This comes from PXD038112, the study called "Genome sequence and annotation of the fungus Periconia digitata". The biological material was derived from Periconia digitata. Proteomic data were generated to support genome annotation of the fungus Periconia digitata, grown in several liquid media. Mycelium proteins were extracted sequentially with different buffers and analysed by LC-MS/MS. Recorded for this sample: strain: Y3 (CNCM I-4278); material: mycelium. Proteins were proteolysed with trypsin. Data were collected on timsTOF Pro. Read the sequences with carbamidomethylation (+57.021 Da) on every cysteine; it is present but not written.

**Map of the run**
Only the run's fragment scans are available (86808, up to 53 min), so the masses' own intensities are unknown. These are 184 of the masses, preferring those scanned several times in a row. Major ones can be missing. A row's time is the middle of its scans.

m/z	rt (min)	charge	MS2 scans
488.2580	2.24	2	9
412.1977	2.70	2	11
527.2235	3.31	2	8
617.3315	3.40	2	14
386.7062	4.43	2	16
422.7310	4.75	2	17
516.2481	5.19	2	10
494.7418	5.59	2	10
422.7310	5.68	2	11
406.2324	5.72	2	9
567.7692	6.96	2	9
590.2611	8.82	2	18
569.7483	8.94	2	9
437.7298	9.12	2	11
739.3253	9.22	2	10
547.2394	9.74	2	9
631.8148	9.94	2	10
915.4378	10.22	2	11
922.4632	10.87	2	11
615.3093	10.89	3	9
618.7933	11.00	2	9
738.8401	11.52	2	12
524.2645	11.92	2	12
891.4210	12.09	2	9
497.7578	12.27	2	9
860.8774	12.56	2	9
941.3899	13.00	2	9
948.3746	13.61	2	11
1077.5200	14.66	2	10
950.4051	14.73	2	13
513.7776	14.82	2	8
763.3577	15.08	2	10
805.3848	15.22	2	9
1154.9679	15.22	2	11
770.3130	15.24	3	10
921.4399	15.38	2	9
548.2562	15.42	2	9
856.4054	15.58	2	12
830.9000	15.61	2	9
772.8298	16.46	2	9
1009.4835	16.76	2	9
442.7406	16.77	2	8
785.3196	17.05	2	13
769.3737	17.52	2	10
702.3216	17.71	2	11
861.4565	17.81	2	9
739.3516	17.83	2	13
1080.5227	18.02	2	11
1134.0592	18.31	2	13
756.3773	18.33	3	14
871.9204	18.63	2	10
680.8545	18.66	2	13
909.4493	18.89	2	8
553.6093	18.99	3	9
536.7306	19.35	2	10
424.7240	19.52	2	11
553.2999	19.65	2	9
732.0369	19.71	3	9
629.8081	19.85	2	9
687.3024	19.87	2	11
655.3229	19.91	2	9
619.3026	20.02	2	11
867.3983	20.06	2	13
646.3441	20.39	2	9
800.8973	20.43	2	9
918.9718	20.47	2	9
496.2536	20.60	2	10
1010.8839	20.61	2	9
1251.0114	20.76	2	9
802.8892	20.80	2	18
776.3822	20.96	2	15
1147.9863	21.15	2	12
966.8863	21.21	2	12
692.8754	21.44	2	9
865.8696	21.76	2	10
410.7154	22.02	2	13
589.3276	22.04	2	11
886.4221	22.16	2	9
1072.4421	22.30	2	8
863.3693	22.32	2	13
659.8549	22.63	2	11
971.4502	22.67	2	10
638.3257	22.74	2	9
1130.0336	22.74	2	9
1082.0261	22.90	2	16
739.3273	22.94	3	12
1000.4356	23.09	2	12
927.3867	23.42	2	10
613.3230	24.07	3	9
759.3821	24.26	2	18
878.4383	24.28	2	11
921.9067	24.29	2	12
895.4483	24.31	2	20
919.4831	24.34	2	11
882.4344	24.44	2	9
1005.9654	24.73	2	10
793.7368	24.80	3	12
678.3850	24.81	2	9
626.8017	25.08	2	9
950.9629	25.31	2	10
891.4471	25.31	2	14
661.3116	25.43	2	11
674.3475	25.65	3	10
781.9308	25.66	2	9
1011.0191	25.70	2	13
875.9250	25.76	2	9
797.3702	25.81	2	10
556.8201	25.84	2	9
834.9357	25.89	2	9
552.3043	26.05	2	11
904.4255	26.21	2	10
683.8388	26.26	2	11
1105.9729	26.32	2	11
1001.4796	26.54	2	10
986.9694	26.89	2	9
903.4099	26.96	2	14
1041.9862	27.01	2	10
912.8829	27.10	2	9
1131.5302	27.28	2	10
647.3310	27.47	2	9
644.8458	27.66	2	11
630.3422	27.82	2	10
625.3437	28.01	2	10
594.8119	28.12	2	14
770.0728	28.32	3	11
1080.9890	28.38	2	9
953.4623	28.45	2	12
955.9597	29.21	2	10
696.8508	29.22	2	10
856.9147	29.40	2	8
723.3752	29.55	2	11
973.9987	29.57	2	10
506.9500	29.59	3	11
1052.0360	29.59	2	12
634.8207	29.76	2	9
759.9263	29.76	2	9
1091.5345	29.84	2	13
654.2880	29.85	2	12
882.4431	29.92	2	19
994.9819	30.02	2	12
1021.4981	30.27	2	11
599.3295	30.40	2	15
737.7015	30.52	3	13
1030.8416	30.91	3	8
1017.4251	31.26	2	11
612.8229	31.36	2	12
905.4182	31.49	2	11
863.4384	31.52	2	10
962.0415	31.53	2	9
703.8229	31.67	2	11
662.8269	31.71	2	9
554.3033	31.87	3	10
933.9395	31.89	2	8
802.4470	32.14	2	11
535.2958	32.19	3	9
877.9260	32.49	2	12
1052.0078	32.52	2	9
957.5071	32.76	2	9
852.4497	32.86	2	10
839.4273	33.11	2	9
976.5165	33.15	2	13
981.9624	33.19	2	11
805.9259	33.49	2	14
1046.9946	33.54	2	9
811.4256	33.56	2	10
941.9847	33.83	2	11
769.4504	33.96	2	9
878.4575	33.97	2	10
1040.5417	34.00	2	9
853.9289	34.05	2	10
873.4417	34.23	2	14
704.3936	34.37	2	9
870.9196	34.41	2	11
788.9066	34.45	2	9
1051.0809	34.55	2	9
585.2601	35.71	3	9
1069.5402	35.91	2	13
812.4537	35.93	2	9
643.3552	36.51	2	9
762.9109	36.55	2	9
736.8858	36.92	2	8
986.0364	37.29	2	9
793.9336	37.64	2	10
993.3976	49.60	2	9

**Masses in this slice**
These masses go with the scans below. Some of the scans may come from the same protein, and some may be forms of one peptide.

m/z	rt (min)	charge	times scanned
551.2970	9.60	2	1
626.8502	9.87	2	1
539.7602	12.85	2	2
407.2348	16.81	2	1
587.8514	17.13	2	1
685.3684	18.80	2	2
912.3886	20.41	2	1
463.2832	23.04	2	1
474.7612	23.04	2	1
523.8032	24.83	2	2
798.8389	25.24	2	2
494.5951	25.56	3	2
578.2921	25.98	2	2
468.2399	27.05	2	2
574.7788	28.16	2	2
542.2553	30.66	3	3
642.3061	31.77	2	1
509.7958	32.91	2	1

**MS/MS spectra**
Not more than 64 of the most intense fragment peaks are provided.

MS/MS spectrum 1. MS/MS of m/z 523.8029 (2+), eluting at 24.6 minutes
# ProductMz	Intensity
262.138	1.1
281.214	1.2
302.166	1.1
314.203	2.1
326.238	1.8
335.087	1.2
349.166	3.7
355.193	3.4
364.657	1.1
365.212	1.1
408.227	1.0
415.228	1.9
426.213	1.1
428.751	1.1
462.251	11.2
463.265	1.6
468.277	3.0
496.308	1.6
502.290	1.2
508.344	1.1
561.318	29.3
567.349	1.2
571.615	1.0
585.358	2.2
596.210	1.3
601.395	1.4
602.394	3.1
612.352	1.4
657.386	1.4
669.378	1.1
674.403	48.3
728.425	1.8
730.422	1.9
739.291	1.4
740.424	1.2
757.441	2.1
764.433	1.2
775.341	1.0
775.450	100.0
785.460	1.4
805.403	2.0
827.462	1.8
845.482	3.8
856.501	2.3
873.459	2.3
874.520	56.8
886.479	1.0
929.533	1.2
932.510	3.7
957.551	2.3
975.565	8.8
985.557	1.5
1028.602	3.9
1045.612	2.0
Peptide: ATVTLVLSDK
Confidence: near certain, 99%
Source protein: SCP2 domain-containing protein (PDIGIT_LOCUS12614, A0A9W4XSW8)
Peak identities: 262.138 = y2; 349.166 = y3; 462.251 = y4; 561.318 = y5; 674.403 = y6; 775.450 = y7; 874.520 = y8; 975.565 = y9; 585.358 = b6; 785.460 = b8; 657.386 = y6-17; 757.441 = y7-18; 856.501 = y8-18; 428.751 = y8-18^2+; 957.551 = y9-18; 355.193 = b4-18; 468.277 = b5-18; 567.349 = b6-18; 302.166 = int. TVT; 314.203 = int. VTL

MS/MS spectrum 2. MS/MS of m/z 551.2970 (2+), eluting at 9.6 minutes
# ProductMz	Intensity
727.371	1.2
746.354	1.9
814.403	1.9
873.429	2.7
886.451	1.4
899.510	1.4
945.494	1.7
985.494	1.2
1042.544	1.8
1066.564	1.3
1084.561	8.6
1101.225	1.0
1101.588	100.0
Peptide: REEIAQSIR
Confidence: very likely, 85%
Source protein: Band 7 domain-containing protein (PDIGIT_LOCUS8537, A0A9W4UGB0)
Peak identities: 945.494 = y8; 727.371 = b6; 814.403 = b7

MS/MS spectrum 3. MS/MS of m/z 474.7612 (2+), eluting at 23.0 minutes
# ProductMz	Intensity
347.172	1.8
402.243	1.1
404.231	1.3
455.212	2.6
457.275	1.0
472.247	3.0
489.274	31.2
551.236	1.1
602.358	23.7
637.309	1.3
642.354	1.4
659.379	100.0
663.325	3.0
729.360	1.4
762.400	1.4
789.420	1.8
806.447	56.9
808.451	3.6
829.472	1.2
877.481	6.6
Peptide: AAFGISNIR
Confidence: near certain, 99%
Source protein: Band 7 domain-containing protein (PDIGIT_LOCUS8537, A0A9W4UGB0)
Peak identities: 402.243 = y3; 489.274 = y4; 602.358 = y5; 659.379 = y6; 806.447 = y7; 877.481 = y8; 347.172 = b4; 472.247 = y4-17; 642.354 = y6-17; 789.420 = y7-17

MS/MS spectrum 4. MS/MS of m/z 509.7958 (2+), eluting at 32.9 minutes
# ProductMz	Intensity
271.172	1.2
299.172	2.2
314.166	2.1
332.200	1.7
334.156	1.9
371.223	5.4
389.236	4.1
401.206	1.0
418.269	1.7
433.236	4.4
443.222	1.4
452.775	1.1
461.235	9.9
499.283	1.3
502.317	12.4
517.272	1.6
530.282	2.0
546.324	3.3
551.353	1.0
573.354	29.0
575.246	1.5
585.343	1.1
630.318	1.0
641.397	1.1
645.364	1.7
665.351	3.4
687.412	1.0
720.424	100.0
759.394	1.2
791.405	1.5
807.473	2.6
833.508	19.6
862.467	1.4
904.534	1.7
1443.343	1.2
Peptide: GGAIFAIELK
Confidence: near certain, 99%
Source protein: SCP2 domain-containing protein (PDIGIT_LOCUS12614, A0A9W4XSW8)
Peak identities: 389.236 = y3; 502.317 = y4; 573.354 = y5; 720.424 = y6; 833.508 = y7; 904.534 = y8; 452.775 = y8^2+; 299.172 = b4; 517.272 = b6; 759.394 = b8; 371.223 = y3-18; 271.172 = a4; 314.166 = int. AIE; 461.235 = int. FAIE

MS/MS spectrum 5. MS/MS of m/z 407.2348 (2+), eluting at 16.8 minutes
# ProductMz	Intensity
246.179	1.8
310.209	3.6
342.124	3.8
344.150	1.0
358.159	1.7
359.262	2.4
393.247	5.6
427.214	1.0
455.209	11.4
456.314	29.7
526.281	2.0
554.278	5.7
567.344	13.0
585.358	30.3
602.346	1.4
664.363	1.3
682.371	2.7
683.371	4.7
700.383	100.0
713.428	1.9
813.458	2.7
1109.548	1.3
Peptide: LDEPLVK
Confidence: very likely, 95%
Source protein: Band 7 domain-containing protein (PDIGIT_LOCUS8537, A0A9W4UGB0)
Peak identities: 246.179 = y2; 359.262 = y3; 456.314 = y4; 585.358 = y5; 700.383 = y6; 358.159 = b3; 455.209 = b4; 567.344 = y5-18; 682.371 = y6-18; 427.214 = a4; 310.209 = int. PLV; 342.124 = int. DEP

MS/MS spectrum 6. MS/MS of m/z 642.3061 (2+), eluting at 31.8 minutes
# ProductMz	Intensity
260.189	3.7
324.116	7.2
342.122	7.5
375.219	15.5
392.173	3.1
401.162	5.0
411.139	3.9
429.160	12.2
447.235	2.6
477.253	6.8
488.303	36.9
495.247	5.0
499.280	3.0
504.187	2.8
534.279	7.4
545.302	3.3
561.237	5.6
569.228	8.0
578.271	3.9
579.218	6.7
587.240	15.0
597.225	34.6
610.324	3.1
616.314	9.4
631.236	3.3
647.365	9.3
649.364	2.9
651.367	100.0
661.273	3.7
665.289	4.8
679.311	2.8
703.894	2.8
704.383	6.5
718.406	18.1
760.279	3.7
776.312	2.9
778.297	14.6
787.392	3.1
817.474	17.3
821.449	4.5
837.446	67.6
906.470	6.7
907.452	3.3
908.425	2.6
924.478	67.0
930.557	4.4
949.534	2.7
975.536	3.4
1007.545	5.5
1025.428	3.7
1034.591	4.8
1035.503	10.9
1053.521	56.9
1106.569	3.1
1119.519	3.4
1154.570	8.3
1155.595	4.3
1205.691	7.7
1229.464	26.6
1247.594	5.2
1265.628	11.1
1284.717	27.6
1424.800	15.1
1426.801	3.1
Peptide: ETESWYIDLK
Confidence: near certain, 99%
Source protein: SCP2 domain-containing protein (PDIGIT_LOCUS12614, A0A9W4XSW8)
Peak identities: 375.219 = y3; 488.303 = y4; 651.367 = y5; 837.446 = y6; 924.478 = y7; 1053.521 = y8; 1154.570 = y9; 906.470 = y7-18; 907.452 = y7-17; 1035.503 = y8-18; 429.160 = b4-18; 778.297 = b6-18

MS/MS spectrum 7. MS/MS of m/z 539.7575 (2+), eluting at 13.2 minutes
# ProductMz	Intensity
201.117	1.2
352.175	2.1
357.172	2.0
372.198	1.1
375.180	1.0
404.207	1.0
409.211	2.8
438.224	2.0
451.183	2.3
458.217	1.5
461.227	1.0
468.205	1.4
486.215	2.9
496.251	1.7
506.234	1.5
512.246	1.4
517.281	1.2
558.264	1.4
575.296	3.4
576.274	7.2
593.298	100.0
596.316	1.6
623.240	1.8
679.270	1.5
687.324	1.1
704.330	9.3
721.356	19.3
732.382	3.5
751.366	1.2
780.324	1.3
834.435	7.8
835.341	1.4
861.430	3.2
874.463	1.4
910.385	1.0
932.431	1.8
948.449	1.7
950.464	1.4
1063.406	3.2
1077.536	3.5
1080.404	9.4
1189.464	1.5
Peptide: EDLQPSYAR
Confidence: near certain, 99%
Source protein: Band 7 domain-containing protein (PDIGIT_LOCUS8537, A0A9W4UGB0)
Peak identities: 496.251 = y4; 593.298 = y5; 721.356 = y6; 834.435 = y7; 486.215 = b4; 576.274 = y5-17; 704.330 = y6-17; 352.175 = y6-18^2+; 409.211 = y7-17^2+; 932.431 = y8-17; 468.205 = b4-18; 458.217 = a4; 357.172 = int. DLQ

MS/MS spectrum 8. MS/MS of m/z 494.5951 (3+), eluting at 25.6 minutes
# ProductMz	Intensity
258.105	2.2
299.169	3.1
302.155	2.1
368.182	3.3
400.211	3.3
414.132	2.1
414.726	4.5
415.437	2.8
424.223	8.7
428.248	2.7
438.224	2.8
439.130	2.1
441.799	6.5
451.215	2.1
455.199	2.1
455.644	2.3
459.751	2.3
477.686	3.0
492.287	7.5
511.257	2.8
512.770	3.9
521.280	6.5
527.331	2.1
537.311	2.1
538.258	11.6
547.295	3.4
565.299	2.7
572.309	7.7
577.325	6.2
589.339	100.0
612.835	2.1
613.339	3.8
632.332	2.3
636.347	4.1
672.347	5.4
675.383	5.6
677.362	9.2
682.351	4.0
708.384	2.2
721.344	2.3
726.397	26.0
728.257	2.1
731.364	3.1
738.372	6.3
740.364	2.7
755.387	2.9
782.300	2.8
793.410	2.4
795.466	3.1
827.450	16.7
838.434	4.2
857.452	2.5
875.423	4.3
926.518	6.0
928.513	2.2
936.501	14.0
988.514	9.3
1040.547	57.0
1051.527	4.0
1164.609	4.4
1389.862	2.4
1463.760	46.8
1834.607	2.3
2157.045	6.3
Peptide: QEAINVTHPFGIR
Confidence: near certain, 99%
Source protein: Calcium permease family membrane transporter (PDIGIT_LOCUS13839, A0A9W4XU15)
Peak identities: 492.287 = y4; 589.339 = y5; 726.397 = y6; 827.450 = y7; 926.518 = y8; 1040.547 = y9; 577.325 = y10^2+; 612.835 = y11^2+; 677.362 = y12^2+; 258.105 = b2; 572.309 = y5-17; 424.223 = b4-18; 538.258 = b5-18; 738.372 = b7-18; 875.423 = b8-18; 438.224 = b8-18^2+; 299.169 = int. AIN; 428.248 = int. INVT

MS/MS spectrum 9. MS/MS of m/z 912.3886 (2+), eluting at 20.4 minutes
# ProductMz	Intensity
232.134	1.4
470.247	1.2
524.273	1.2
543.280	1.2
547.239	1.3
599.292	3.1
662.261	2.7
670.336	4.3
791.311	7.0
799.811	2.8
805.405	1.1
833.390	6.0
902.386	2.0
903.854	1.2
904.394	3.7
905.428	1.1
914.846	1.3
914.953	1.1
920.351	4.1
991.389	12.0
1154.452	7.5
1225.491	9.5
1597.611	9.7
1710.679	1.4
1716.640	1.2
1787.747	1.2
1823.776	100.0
Peptide: LLQDEAYAEEDEGEGR
Confidence: near certain, 99%
Source protein: Calcium permease family membrane transporter (PDIGIT_LOCUS13839, A0A9W4XU15)
Peak identities: 232.134 = y2; 547.239 = y5; 662.261 = y6; 791.311 = y7; 920.351 = y8; 991.389 = y9; 1154.452 = y10; 1225.491 = y11; 1597.611 = y14; 1710.679 = y15; 599.292 = b5; 670.336 = b6; 833.390 = b7; 805.405 = a7; 1823.776 = p

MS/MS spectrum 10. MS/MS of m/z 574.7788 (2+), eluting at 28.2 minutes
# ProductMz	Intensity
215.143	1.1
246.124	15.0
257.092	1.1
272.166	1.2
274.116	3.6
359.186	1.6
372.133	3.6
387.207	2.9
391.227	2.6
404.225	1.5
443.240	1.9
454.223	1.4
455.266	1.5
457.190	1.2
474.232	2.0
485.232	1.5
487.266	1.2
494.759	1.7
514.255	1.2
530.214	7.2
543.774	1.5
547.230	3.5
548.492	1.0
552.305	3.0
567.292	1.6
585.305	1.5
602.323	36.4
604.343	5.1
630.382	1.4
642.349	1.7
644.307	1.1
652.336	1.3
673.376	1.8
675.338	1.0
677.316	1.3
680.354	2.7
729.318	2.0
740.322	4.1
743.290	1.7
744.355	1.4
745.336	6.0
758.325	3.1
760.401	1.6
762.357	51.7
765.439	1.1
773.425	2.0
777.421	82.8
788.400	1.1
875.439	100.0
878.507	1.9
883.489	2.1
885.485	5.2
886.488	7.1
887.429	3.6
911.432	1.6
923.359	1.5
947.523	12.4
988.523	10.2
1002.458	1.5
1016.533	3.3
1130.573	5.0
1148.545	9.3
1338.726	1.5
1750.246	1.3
Peptide: CILCPNPFK
Confidence: near certain, 99%
Source protein: Band 7 domain-containing protein (PDIGIT_LOCUS8537, A0A9W4UGB0)
Peak identities: 391.227 = y3; 602.323 = y5; 762.357 = y6; 875.439 = y7; 988.523 = y8; 494.759 = y8^2+; 274.116 = b2; 387.207 = b3; 547.230 = b4; 758.325 = b6; 1002.458 = b8; 487.266 = y4-18; 585.305 = y5-17; 745.336 = y6-17; 740.322 = b6-18; 246.124 = a2; 1148.545 = p; 372.133 = int. CPN

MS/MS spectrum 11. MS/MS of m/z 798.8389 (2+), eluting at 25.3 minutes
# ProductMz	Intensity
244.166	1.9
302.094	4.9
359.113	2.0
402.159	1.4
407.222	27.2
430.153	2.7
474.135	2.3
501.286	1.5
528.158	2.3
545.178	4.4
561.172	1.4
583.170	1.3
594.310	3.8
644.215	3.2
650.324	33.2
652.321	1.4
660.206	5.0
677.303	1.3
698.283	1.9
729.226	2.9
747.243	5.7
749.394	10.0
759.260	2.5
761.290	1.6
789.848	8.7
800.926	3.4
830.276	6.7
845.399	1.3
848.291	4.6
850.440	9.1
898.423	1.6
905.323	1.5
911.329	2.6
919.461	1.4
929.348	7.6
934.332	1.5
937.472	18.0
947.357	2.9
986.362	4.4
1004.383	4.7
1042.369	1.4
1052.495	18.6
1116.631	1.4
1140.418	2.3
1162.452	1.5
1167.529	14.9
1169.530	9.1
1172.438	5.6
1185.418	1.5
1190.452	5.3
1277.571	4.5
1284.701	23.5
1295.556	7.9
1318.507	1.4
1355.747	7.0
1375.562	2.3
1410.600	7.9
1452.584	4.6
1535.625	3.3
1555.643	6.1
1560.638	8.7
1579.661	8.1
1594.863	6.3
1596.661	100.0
Peptide: ADDQDDSTVGWYPK
Confidence: near certain, 99%
Source protein: Band 7 domain-containing protein (PDIGIT_LOCUS8537, A0A9W4UGB0)
Peak identities: 244.166 = y2; 407.222 = y3; 650.324 = y5; 749.394 = y6; 850.440 = y7; 937.472 = y8; 1052.495 = y9; 1167.529 = y10; 1295.556 = y11; 1410.600 = y12; 302.094 = b3; 430.153 = b4; 545.178 = b5; 660.206 = b6; 747.243 = b7; 848.291 = b8; 947.357 = b9; 1004.383 = b10; 1190.452 = b11; 919.461 = y8-18; 1277.571 = y11-18; 528.158 = b5-17; 729.226 = b7-18; 830.276 = b8-18; 929.348 = b9-18; 986.362 = b10-18; 1172.438 = b11-18; 402.159 = a4; 1162.452 = a11; 789.848 = p-18^2+; 1596.661 = p

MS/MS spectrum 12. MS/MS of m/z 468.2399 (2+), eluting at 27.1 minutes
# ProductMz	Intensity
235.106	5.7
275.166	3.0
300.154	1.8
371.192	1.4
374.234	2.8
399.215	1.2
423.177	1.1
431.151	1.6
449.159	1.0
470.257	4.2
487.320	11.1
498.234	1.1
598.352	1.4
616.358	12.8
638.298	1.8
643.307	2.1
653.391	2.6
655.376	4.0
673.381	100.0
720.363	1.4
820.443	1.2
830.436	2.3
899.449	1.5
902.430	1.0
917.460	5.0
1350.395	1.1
Peptide: DFGELVAGK
Confidence: near certain, 99%
Source protein: SCP2 domain-containing protein (PDIGIT_LOCUS12614, A0A9W4XSW8)
Peak identities: 275.166 = y3; 374.234 = y4; 487.320 = y5; 616.358 = y6; 673.381 = y7; 820.443 = y8; 449.159 = b4; 598.352 = y6-18; 431.151 = b4-18; 235.106 = a2; 399.215 = int. GELV

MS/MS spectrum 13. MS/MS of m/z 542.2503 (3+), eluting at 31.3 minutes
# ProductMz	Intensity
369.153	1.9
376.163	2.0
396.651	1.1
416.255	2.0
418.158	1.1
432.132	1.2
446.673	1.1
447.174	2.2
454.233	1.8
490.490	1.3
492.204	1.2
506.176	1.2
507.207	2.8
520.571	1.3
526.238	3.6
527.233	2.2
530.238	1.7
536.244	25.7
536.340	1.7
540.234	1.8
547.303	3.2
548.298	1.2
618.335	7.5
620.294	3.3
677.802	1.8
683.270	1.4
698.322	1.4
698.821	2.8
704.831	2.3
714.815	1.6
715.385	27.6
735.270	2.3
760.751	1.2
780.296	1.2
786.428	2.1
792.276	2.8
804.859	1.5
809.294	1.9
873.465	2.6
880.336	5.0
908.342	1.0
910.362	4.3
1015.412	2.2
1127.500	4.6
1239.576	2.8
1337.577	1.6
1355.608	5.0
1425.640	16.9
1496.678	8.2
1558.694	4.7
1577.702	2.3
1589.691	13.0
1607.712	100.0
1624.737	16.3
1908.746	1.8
Peptide: no peptide assigned

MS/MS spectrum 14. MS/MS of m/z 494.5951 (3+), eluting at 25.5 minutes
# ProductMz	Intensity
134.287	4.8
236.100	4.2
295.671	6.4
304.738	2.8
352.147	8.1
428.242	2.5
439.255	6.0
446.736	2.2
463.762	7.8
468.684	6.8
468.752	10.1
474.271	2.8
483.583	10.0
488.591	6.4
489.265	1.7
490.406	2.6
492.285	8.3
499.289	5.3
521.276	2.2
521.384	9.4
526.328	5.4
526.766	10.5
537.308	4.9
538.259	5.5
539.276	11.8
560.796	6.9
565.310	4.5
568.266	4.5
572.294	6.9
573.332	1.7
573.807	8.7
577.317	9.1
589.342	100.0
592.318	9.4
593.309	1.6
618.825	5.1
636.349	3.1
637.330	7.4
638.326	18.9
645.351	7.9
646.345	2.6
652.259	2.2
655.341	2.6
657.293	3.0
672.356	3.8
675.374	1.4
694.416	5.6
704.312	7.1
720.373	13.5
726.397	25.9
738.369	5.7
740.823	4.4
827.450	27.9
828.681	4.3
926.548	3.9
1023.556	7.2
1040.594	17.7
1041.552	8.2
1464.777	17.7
Same precursor as scan 8 and at about the same time. Recurring here: scan 8's y4, y5, y6, y7 and y10^2+.
Peptide: QEAINVTHPFGIR
Confidence: near certain, 99%
Source protein: Calcium permease family membrane transporter (PDIGIT_LOCUS13839, A0A9W4XU15)
Peak identities: 492.285 = y4; 589.342 = y5; 726.397 = y6; 827.450 = y7; 463.762 = y8^2+; 577.317 = y10^2+; 655.341 = b6; 1023.556 = y9-17; 538.259 = b5-18; 637.330 = b6-18; 638.326 = b6-17; 738.369 = b7-18; 488.591 = p-18^3+

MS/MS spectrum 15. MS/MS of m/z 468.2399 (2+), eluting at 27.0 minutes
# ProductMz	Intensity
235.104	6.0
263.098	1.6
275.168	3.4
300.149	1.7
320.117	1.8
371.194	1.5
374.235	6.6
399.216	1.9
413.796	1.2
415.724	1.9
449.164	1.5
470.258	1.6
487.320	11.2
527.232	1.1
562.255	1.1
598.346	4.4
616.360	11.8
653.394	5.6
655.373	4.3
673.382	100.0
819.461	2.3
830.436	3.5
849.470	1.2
Same precursor as scan 12 and at about the same time. Recurring here: scan 12's b4, y3, y4, y5, y6 and y7.
Peptide: DFGELVAGK
Confidence: near certain, 99%
Source protein: SCP2 domain-containing protein (PDIGIT_LOCUS12614, A0A9W4XSW8)
Peak identities: 275.168 = y3; 374.235 = y4; 487.320 = y5; 616.360 = y6; 673.382 = y7; 263.098 = b2; 320.117 = b3; 449.164 = b4; 562.255 = b5; 598.346 = y6-18; 655.373 = y7-18; 235.104 = a2

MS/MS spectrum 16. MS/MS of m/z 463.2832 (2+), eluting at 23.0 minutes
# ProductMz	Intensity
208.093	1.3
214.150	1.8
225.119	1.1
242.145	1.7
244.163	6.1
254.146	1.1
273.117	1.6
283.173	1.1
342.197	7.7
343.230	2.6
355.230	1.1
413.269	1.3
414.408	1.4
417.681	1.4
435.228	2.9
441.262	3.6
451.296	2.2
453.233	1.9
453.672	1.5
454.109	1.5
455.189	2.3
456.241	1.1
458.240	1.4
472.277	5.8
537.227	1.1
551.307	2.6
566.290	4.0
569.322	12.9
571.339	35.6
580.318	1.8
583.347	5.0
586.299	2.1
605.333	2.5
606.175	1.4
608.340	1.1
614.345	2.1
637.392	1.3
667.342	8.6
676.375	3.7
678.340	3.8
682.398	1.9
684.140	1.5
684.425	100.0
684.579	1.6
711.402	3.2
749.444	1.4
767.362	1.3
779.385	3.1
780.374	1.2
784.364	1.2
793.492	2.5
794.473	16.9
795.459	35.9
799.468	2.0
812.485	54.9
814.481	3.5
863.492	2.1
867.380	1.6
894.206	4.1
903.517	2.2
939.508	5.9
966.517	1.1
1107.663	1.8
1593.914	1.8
Peptide: IQIVEVPK
Confidence: near certain, 99%
Source protein: Band 7 domain-containing protein (PDIGIT_LOCUS8537, A0A9W4UGB0)
Peak identities: 244.163 = y2; 343.230 = y3; 472.277 = y4; 571.339 = y5; 684.425 = y6; 812.485 = y7; 242.145 = b2; 355.230 = b3; 583.347 = b5; 682.398 = b6; 794.473 = y7-18; 795.459 = y7-17; 225.119 = b2-17; 214.150 = a2; 342.197 = int. IVE

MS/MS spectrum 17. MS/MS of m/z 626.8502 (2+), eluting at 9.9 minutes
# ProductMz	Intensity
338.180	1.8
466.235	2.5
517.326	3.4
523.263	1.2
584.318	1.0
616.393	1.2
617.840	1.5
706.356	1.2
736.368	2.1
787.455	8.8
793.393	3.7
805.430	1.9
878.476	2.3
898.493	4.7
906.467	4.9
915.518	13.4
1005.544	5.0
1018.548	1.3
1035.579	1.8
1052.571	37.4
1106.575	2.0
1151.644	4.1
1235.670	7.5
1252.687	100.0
Peptide: TVHQGNVGLVTK
Confidence: near certain, 99%
Source protein: Band 7 domain-containing protein (PDIGIT_LOCUS8537, A0A9W4UGB0)
Peak identities: 517.326 = y5; 616.393 = y6; 787.455 = y8; 915.518 = y9; 1052.571 = y10; 1151.644 = y11; 338.180 = b3; 466.235 = b4; 523.263 = b5; 736.368 = b7; 793.393 = b8; 906.467 = b9; 1005.544 = b10; 1106.575 = b11; 898.493 = y9-17; 878.476 = a9; 617.840 = p-18^2+; 1252.687 = p

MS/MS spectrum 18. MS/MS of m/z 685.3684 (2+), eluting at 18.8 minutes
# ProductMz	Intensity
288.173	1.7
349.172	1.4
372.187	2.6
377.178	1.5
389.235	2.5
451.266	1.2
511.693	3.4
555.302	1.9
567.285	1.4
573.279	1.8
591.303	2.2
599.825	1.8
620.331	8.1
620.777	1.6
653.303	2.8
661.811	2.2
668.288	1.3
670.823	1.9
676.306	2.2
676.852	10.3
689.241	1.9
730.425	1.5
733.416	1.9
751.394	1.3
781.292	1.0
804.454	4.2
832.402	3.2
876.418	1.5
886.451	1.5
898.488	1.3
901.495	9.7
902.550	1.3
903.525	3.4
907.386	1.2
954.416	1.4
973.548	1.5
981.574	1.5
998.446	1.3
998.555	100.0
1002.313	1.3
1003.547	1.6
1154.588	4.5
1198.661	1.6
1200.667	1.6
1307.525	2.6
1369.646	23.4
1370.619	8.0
Peptide: TAAQPPALATVSSR
Confidence: very likely, 90%
Source protein: Calcium permease family membrane transporter (PDIGIT_LOCUS13839, A0A9W4XU15)
Peak identities: 620.331 = y6; 733.416 = y7; 804.454 = y8; 901.495 = y9; 998.555 = y10; 372.187 = b4; 555.302 = y11-17^2+; 1003.547 = b11-18; 676.852 = p-17^2+

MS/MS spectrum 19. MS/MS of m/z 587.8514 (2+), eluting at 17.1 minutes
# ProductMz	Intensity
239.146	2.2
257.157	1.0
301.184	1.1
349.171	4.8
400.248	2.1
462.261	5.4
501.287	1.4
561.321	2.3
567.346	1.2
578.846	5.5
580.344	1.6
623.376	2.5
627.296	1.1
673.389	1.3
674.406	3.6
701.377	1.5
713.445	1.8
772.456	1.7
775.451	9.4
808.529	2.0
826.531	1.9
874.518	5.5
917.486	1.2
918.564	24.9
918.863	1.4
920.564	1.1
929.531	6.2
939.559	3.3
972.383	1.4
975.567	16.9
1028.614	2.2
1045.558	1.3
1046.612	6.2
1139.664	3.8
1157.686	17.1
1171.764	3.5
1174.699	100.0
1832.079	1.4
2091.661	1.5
Compared with scan 1, this peptide measures about 128.10 Da heavier. Recurring here: that scan's y3, y4, y5, y6, y7, y8 and y9. Moved by the same mass: scan 1's b6 to 713.445 (b7 here).
Peptide: KATVTLVLSDK
Confidence: near certain, 99%
Source protein: SCP2 domain-containing protein (PDIGIT_LOCUS12614, A0A9W4XSW8)
Peak identities: 349.171 = y3; 462.261 = y4; 561.321 = y5; 674.406 = y6; 775.451 = y7; 874.518 = y8; 975.567 = y9; 1046.612 = y10; 301.184 = b3; 400.248 = b4; 713.445 = b7; 826.531 = b8; 1028.614 = b10; 808.529 = b8-18; 578.846 = p-18^2+; 1174.699 = p

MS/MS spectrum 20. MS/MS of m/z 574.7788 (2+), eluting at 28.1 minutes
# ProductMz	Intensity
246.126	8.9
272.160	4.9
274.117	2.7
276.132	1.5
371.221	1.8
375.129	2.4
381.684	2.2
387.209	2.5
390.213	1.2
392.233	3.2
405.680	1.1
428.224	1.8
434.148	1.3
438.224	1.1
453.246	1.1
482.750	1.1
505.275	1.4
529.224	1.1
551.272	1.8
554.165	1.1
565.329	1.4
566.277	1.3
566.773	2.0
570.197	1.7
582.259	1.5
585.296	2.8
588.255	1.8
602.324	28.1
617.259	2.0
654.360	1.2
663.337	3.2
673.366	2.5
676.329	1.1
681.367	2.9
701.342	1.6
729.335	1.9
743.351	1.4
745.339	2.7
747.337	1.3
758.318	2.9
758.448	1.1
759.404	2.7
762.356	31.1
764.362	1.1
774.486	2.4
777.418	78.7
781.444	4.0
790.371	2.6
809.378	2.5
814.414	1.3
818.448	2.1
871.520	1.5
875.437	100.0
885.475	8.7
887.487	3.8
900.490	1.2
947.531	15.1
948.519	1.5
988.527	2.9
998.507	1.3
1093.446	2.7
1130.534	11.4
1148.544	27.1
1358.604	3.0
Same precursor as scan 10 and at about the same time. Shared peaks include scan 10's b2, b3, b6, y5, y6, y7 and y8.
Peptide: CILCPNPFK
Confidence: near certain, 99%
Source protein: Band 7 domain-containing protein (PDIGIT_LOCUS8537, A0A9W4UGB0)
Peak identities: 505.275 = y4; 602.324 = y5; 762.356 = y6; 381.684 = y6^2+; 875.437 = y7; 438.224 = y7^2+; 988.527 = y8; 274.117 = b2; 387.209 = b3; 758.318 = b6; 585.296 = y5-17; 745.339 = y6-17; 529.224 = b4-18; 246.126 = a2; 566.277 = p-17^2+

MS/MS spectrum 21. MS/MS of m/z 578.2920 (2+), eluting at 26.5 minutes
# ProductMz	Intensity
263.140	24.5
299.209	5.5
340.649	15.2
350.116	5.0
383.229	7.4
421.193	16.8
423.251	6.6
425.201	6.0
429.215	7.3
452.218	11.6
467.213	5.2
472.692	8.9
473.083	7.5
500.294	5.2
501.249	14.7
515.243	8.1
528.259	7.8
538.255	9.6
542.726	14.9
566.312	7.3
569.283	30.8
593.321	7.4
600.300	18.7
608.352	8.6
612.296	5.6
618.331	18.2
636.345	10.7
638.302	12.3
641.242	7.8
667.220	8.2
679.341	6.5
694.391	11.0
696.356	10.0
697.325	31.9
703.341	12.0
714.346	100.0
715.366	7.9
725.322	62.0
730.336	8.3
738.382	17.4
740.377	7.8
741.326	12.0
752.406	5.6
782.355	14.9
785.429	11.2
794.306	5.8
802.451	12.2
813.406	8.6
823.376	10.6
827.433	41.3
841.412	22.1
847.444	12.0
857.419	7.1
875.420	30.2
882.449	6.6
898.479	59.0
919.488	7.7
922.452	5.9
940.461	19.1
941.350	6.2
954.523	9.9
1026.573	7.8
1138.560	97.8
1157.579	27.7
Against scan 8, the neutral mass is about 326.19 Da lighter. Moved by the same mass: that scan's y5 to 263.140 (y2 here), y7 to 501.249 (y4 here), y9 to 714.346 (y6 here).
Peptide: QEAINVTHPF
Confidence: near certain, 99%
Source protein: Calcium permease family membrane transporter (PDIGIT_LOCUS13839, A0A9W4XU15)
Peak identities: 263.140 = y2; 501.249 = y4; 714.346 = y6; 827.433 = y7; 898.479 = y8; 696.356 = y6-18; 697.325 = y6-17; 425.201 = b4-17; 538.255 = b5-18; 638.302 = b6-17; 738.382 = b7-18; 875.420 = b8-18; 569.283 = p-18^2+

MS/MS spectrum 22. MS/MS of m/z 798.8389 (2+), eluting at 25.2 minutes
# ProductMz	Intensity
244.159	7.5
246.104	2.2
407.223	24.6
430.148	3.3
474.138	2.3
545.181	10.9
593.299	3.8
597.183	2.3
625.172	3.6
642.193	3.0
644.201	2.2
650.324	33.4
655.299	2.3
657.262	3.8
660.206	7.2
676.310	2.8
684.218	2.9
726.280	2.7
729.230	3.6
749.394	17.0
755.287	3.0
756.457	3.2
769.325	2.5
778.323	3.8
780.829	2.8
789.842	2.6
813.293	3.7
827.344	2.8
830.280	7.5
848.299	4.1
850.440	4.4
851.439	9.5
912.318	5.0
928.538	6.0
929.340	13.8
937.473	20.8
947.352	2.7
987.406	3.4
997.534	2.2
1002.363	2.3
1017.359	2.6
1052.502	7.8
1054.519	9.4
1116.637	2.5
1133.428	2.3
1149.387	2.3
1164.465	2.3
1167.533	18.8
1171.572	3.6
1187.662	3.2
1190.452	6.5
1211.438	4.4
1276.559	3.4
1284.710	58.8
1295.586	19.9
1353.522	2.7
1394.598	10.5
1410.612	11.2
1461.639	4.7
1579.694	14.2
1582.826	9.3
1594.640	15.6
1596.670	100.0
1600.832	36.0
The same precursor as scan 11 and at about the same time. Recurring here: scan 11's y3, y5, y6, y7, y8, y9, y10 and y12.
Peptide: ADDQDDSTVGWYPK
Confidence: near certain, 99%
Source protein: Band 7 domain-containing protein (PDIGIT_LOCUS8537, A0A9W4UGB0)
Peak identities: 407.223 = y3; 593.299 = y4; 650.324 = y5; 749.394 = y6; 850.440 = y7; 937.473 = y8; 1052.502 = y9; 1167.533 = y10; 1295.586 = y11; 1410.612 = y12; 430.148 = b4; 545.181 = b5; 660.206 = b6; 947.352 = b9; 1190.452 = b11; 1353.522 = b12; 642.193 = b6-18; 729.230 = b7-18; 830.280 = b8-18; 929.340 = b9-18; 789.842 = p-18^2+; 1596.670 = p

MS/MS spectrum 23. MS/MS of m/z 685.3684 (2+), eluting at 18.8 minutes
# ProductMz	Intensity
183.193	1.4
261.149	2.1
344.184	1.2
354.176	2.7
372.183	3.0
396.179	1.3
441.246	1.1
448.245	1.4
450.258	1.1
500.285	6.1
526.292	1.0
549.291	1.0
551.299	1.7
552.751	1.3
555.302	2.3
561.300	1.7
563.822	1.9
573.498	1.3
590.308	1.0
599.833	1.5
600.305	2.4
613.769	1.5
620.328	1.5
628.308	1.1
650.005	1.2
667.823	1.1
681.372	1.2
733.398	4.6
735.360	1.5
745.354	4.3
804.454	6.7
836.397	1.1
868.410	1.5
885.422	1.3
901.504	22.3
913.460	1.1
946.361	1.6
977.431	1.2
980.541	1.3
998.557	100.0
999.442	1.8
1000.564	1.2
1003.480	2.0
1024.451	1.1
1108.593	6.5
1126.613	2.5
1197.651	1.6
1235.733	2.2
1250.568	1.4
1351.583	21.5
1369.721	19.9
The same precursor as scan 18 and at about the same time. Recurring here: that scan's b4, y6, y8, y9 and y10.
Peptide: TAAQPPALATVSSR
Confidence: near certain, 99%
Source protein: Calcium permease family membrane transporter (PDIGIT_LOCUS13839, A0A9W4XU15)
Peak identities: 448.245 = y4; 549.291 = y5; 620.328 = y6; 804.454 = y8; 901.504 = y9; 998.557 = y10; 1126.613 = y11; 1197.651 = y12; 372.183 = b4; 1108.593 = b12; 980.541 = y10-18; 555.302 = y11-17^2+; 354.176 = b4-18

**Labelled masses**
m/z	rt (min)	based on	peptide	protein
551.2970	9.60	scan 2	REEIAQSIR	Band 7 domain-containing protein (A0A9W4UGB0)
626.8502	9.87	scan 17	TVHQGNVGLVTK	Band 7 domain-containing protein (A0A9W4UGB0)
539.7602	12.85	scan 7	EDLQPSYAR	Band 7 domain-containing protein (A0A9W4UGB0)
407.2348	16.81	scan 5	LDEPLVK	Band 7 domain-containing protein (A0A9W4UGB0)
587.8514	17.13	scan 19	KATVTLVLSDK	SCP2 domain-containing protein (A0A9W4XSW8)
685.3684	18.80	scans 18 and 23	TAAQPPALATVSSR	Calcium permease family membrane transporter (A0A9W4XU15)
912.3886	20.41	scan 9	LLQDEAYAEEDEGEGR	Calcium permease family membrane transporter (A0A9W4XU15)
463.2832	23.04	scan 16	IQIVEVPK	Band 7 domain-containing protein (A0A9W4UGB0)
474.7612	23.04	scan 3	AAFGISNIR	Band 7 domain-containing protein (A0A9W4UGB0)
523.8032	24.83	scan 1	ATVTLVLSDK	SCP2 domain-containing protein (A0A9W4XSW8)
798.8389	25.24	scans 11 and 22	ADDQDDSTVGWYPK	Band 7 domain-containing protein (A0A9W4UGB0)
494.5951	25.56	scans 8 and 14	QEAINVTHPFGIR	Calcium permease family membrane transporter (A0A9W4XU15)
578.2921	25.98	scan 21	QEAINVTHPF	Calcium permease family membrane transporter (A0A9W4XU15)
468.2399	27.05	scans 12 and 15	DFGELVAGK	SCP2 domain-containing protein (A0A9W4XSW8)
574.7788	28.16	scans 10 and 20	CILCPNPFK	Band 7 domain-containing protein (A0A9W4UGB0)
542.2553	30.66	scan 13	unknown	-
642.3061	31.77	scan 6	ETESWYIDLK	SCP2 domain-containing protein (A0A9W4XSW8)
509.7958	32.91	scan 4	GGAIFAIELK	SCP2 domain-containing protein (A0A9W4XSW8)

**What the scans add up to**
- Scans 1, 4, 6, 12, 15 and 19: 5 peptides of SCP2 domain-containing protein (PDIGIT_LOCUS12614, A0A9W4XSW8). These scans cover residues 34-43, 48-57 and 70-89 of its 127 residues.
- Scans 2, 3, 5, 7, 10, 11, 16, 17, 20 and 22: 8 peptides of Band 7 domain-containing protein (PDIGIT_LOCUS8537, A0A9W4UGB0). These scans cover residues 90-96, 103-111, 115-128, 146-166, 195-202, 229-237 and 264-272 of its 426 residues.
- Scans 8, 9, 14, 18, 21 and 23: 4 peptides of Calcium permease family membrane transporter (PDIGIT_LOCUS13839, A0A9W4XU15). These scans cover residues 163-176, 243-255 and 347-362 of its 1143 residues.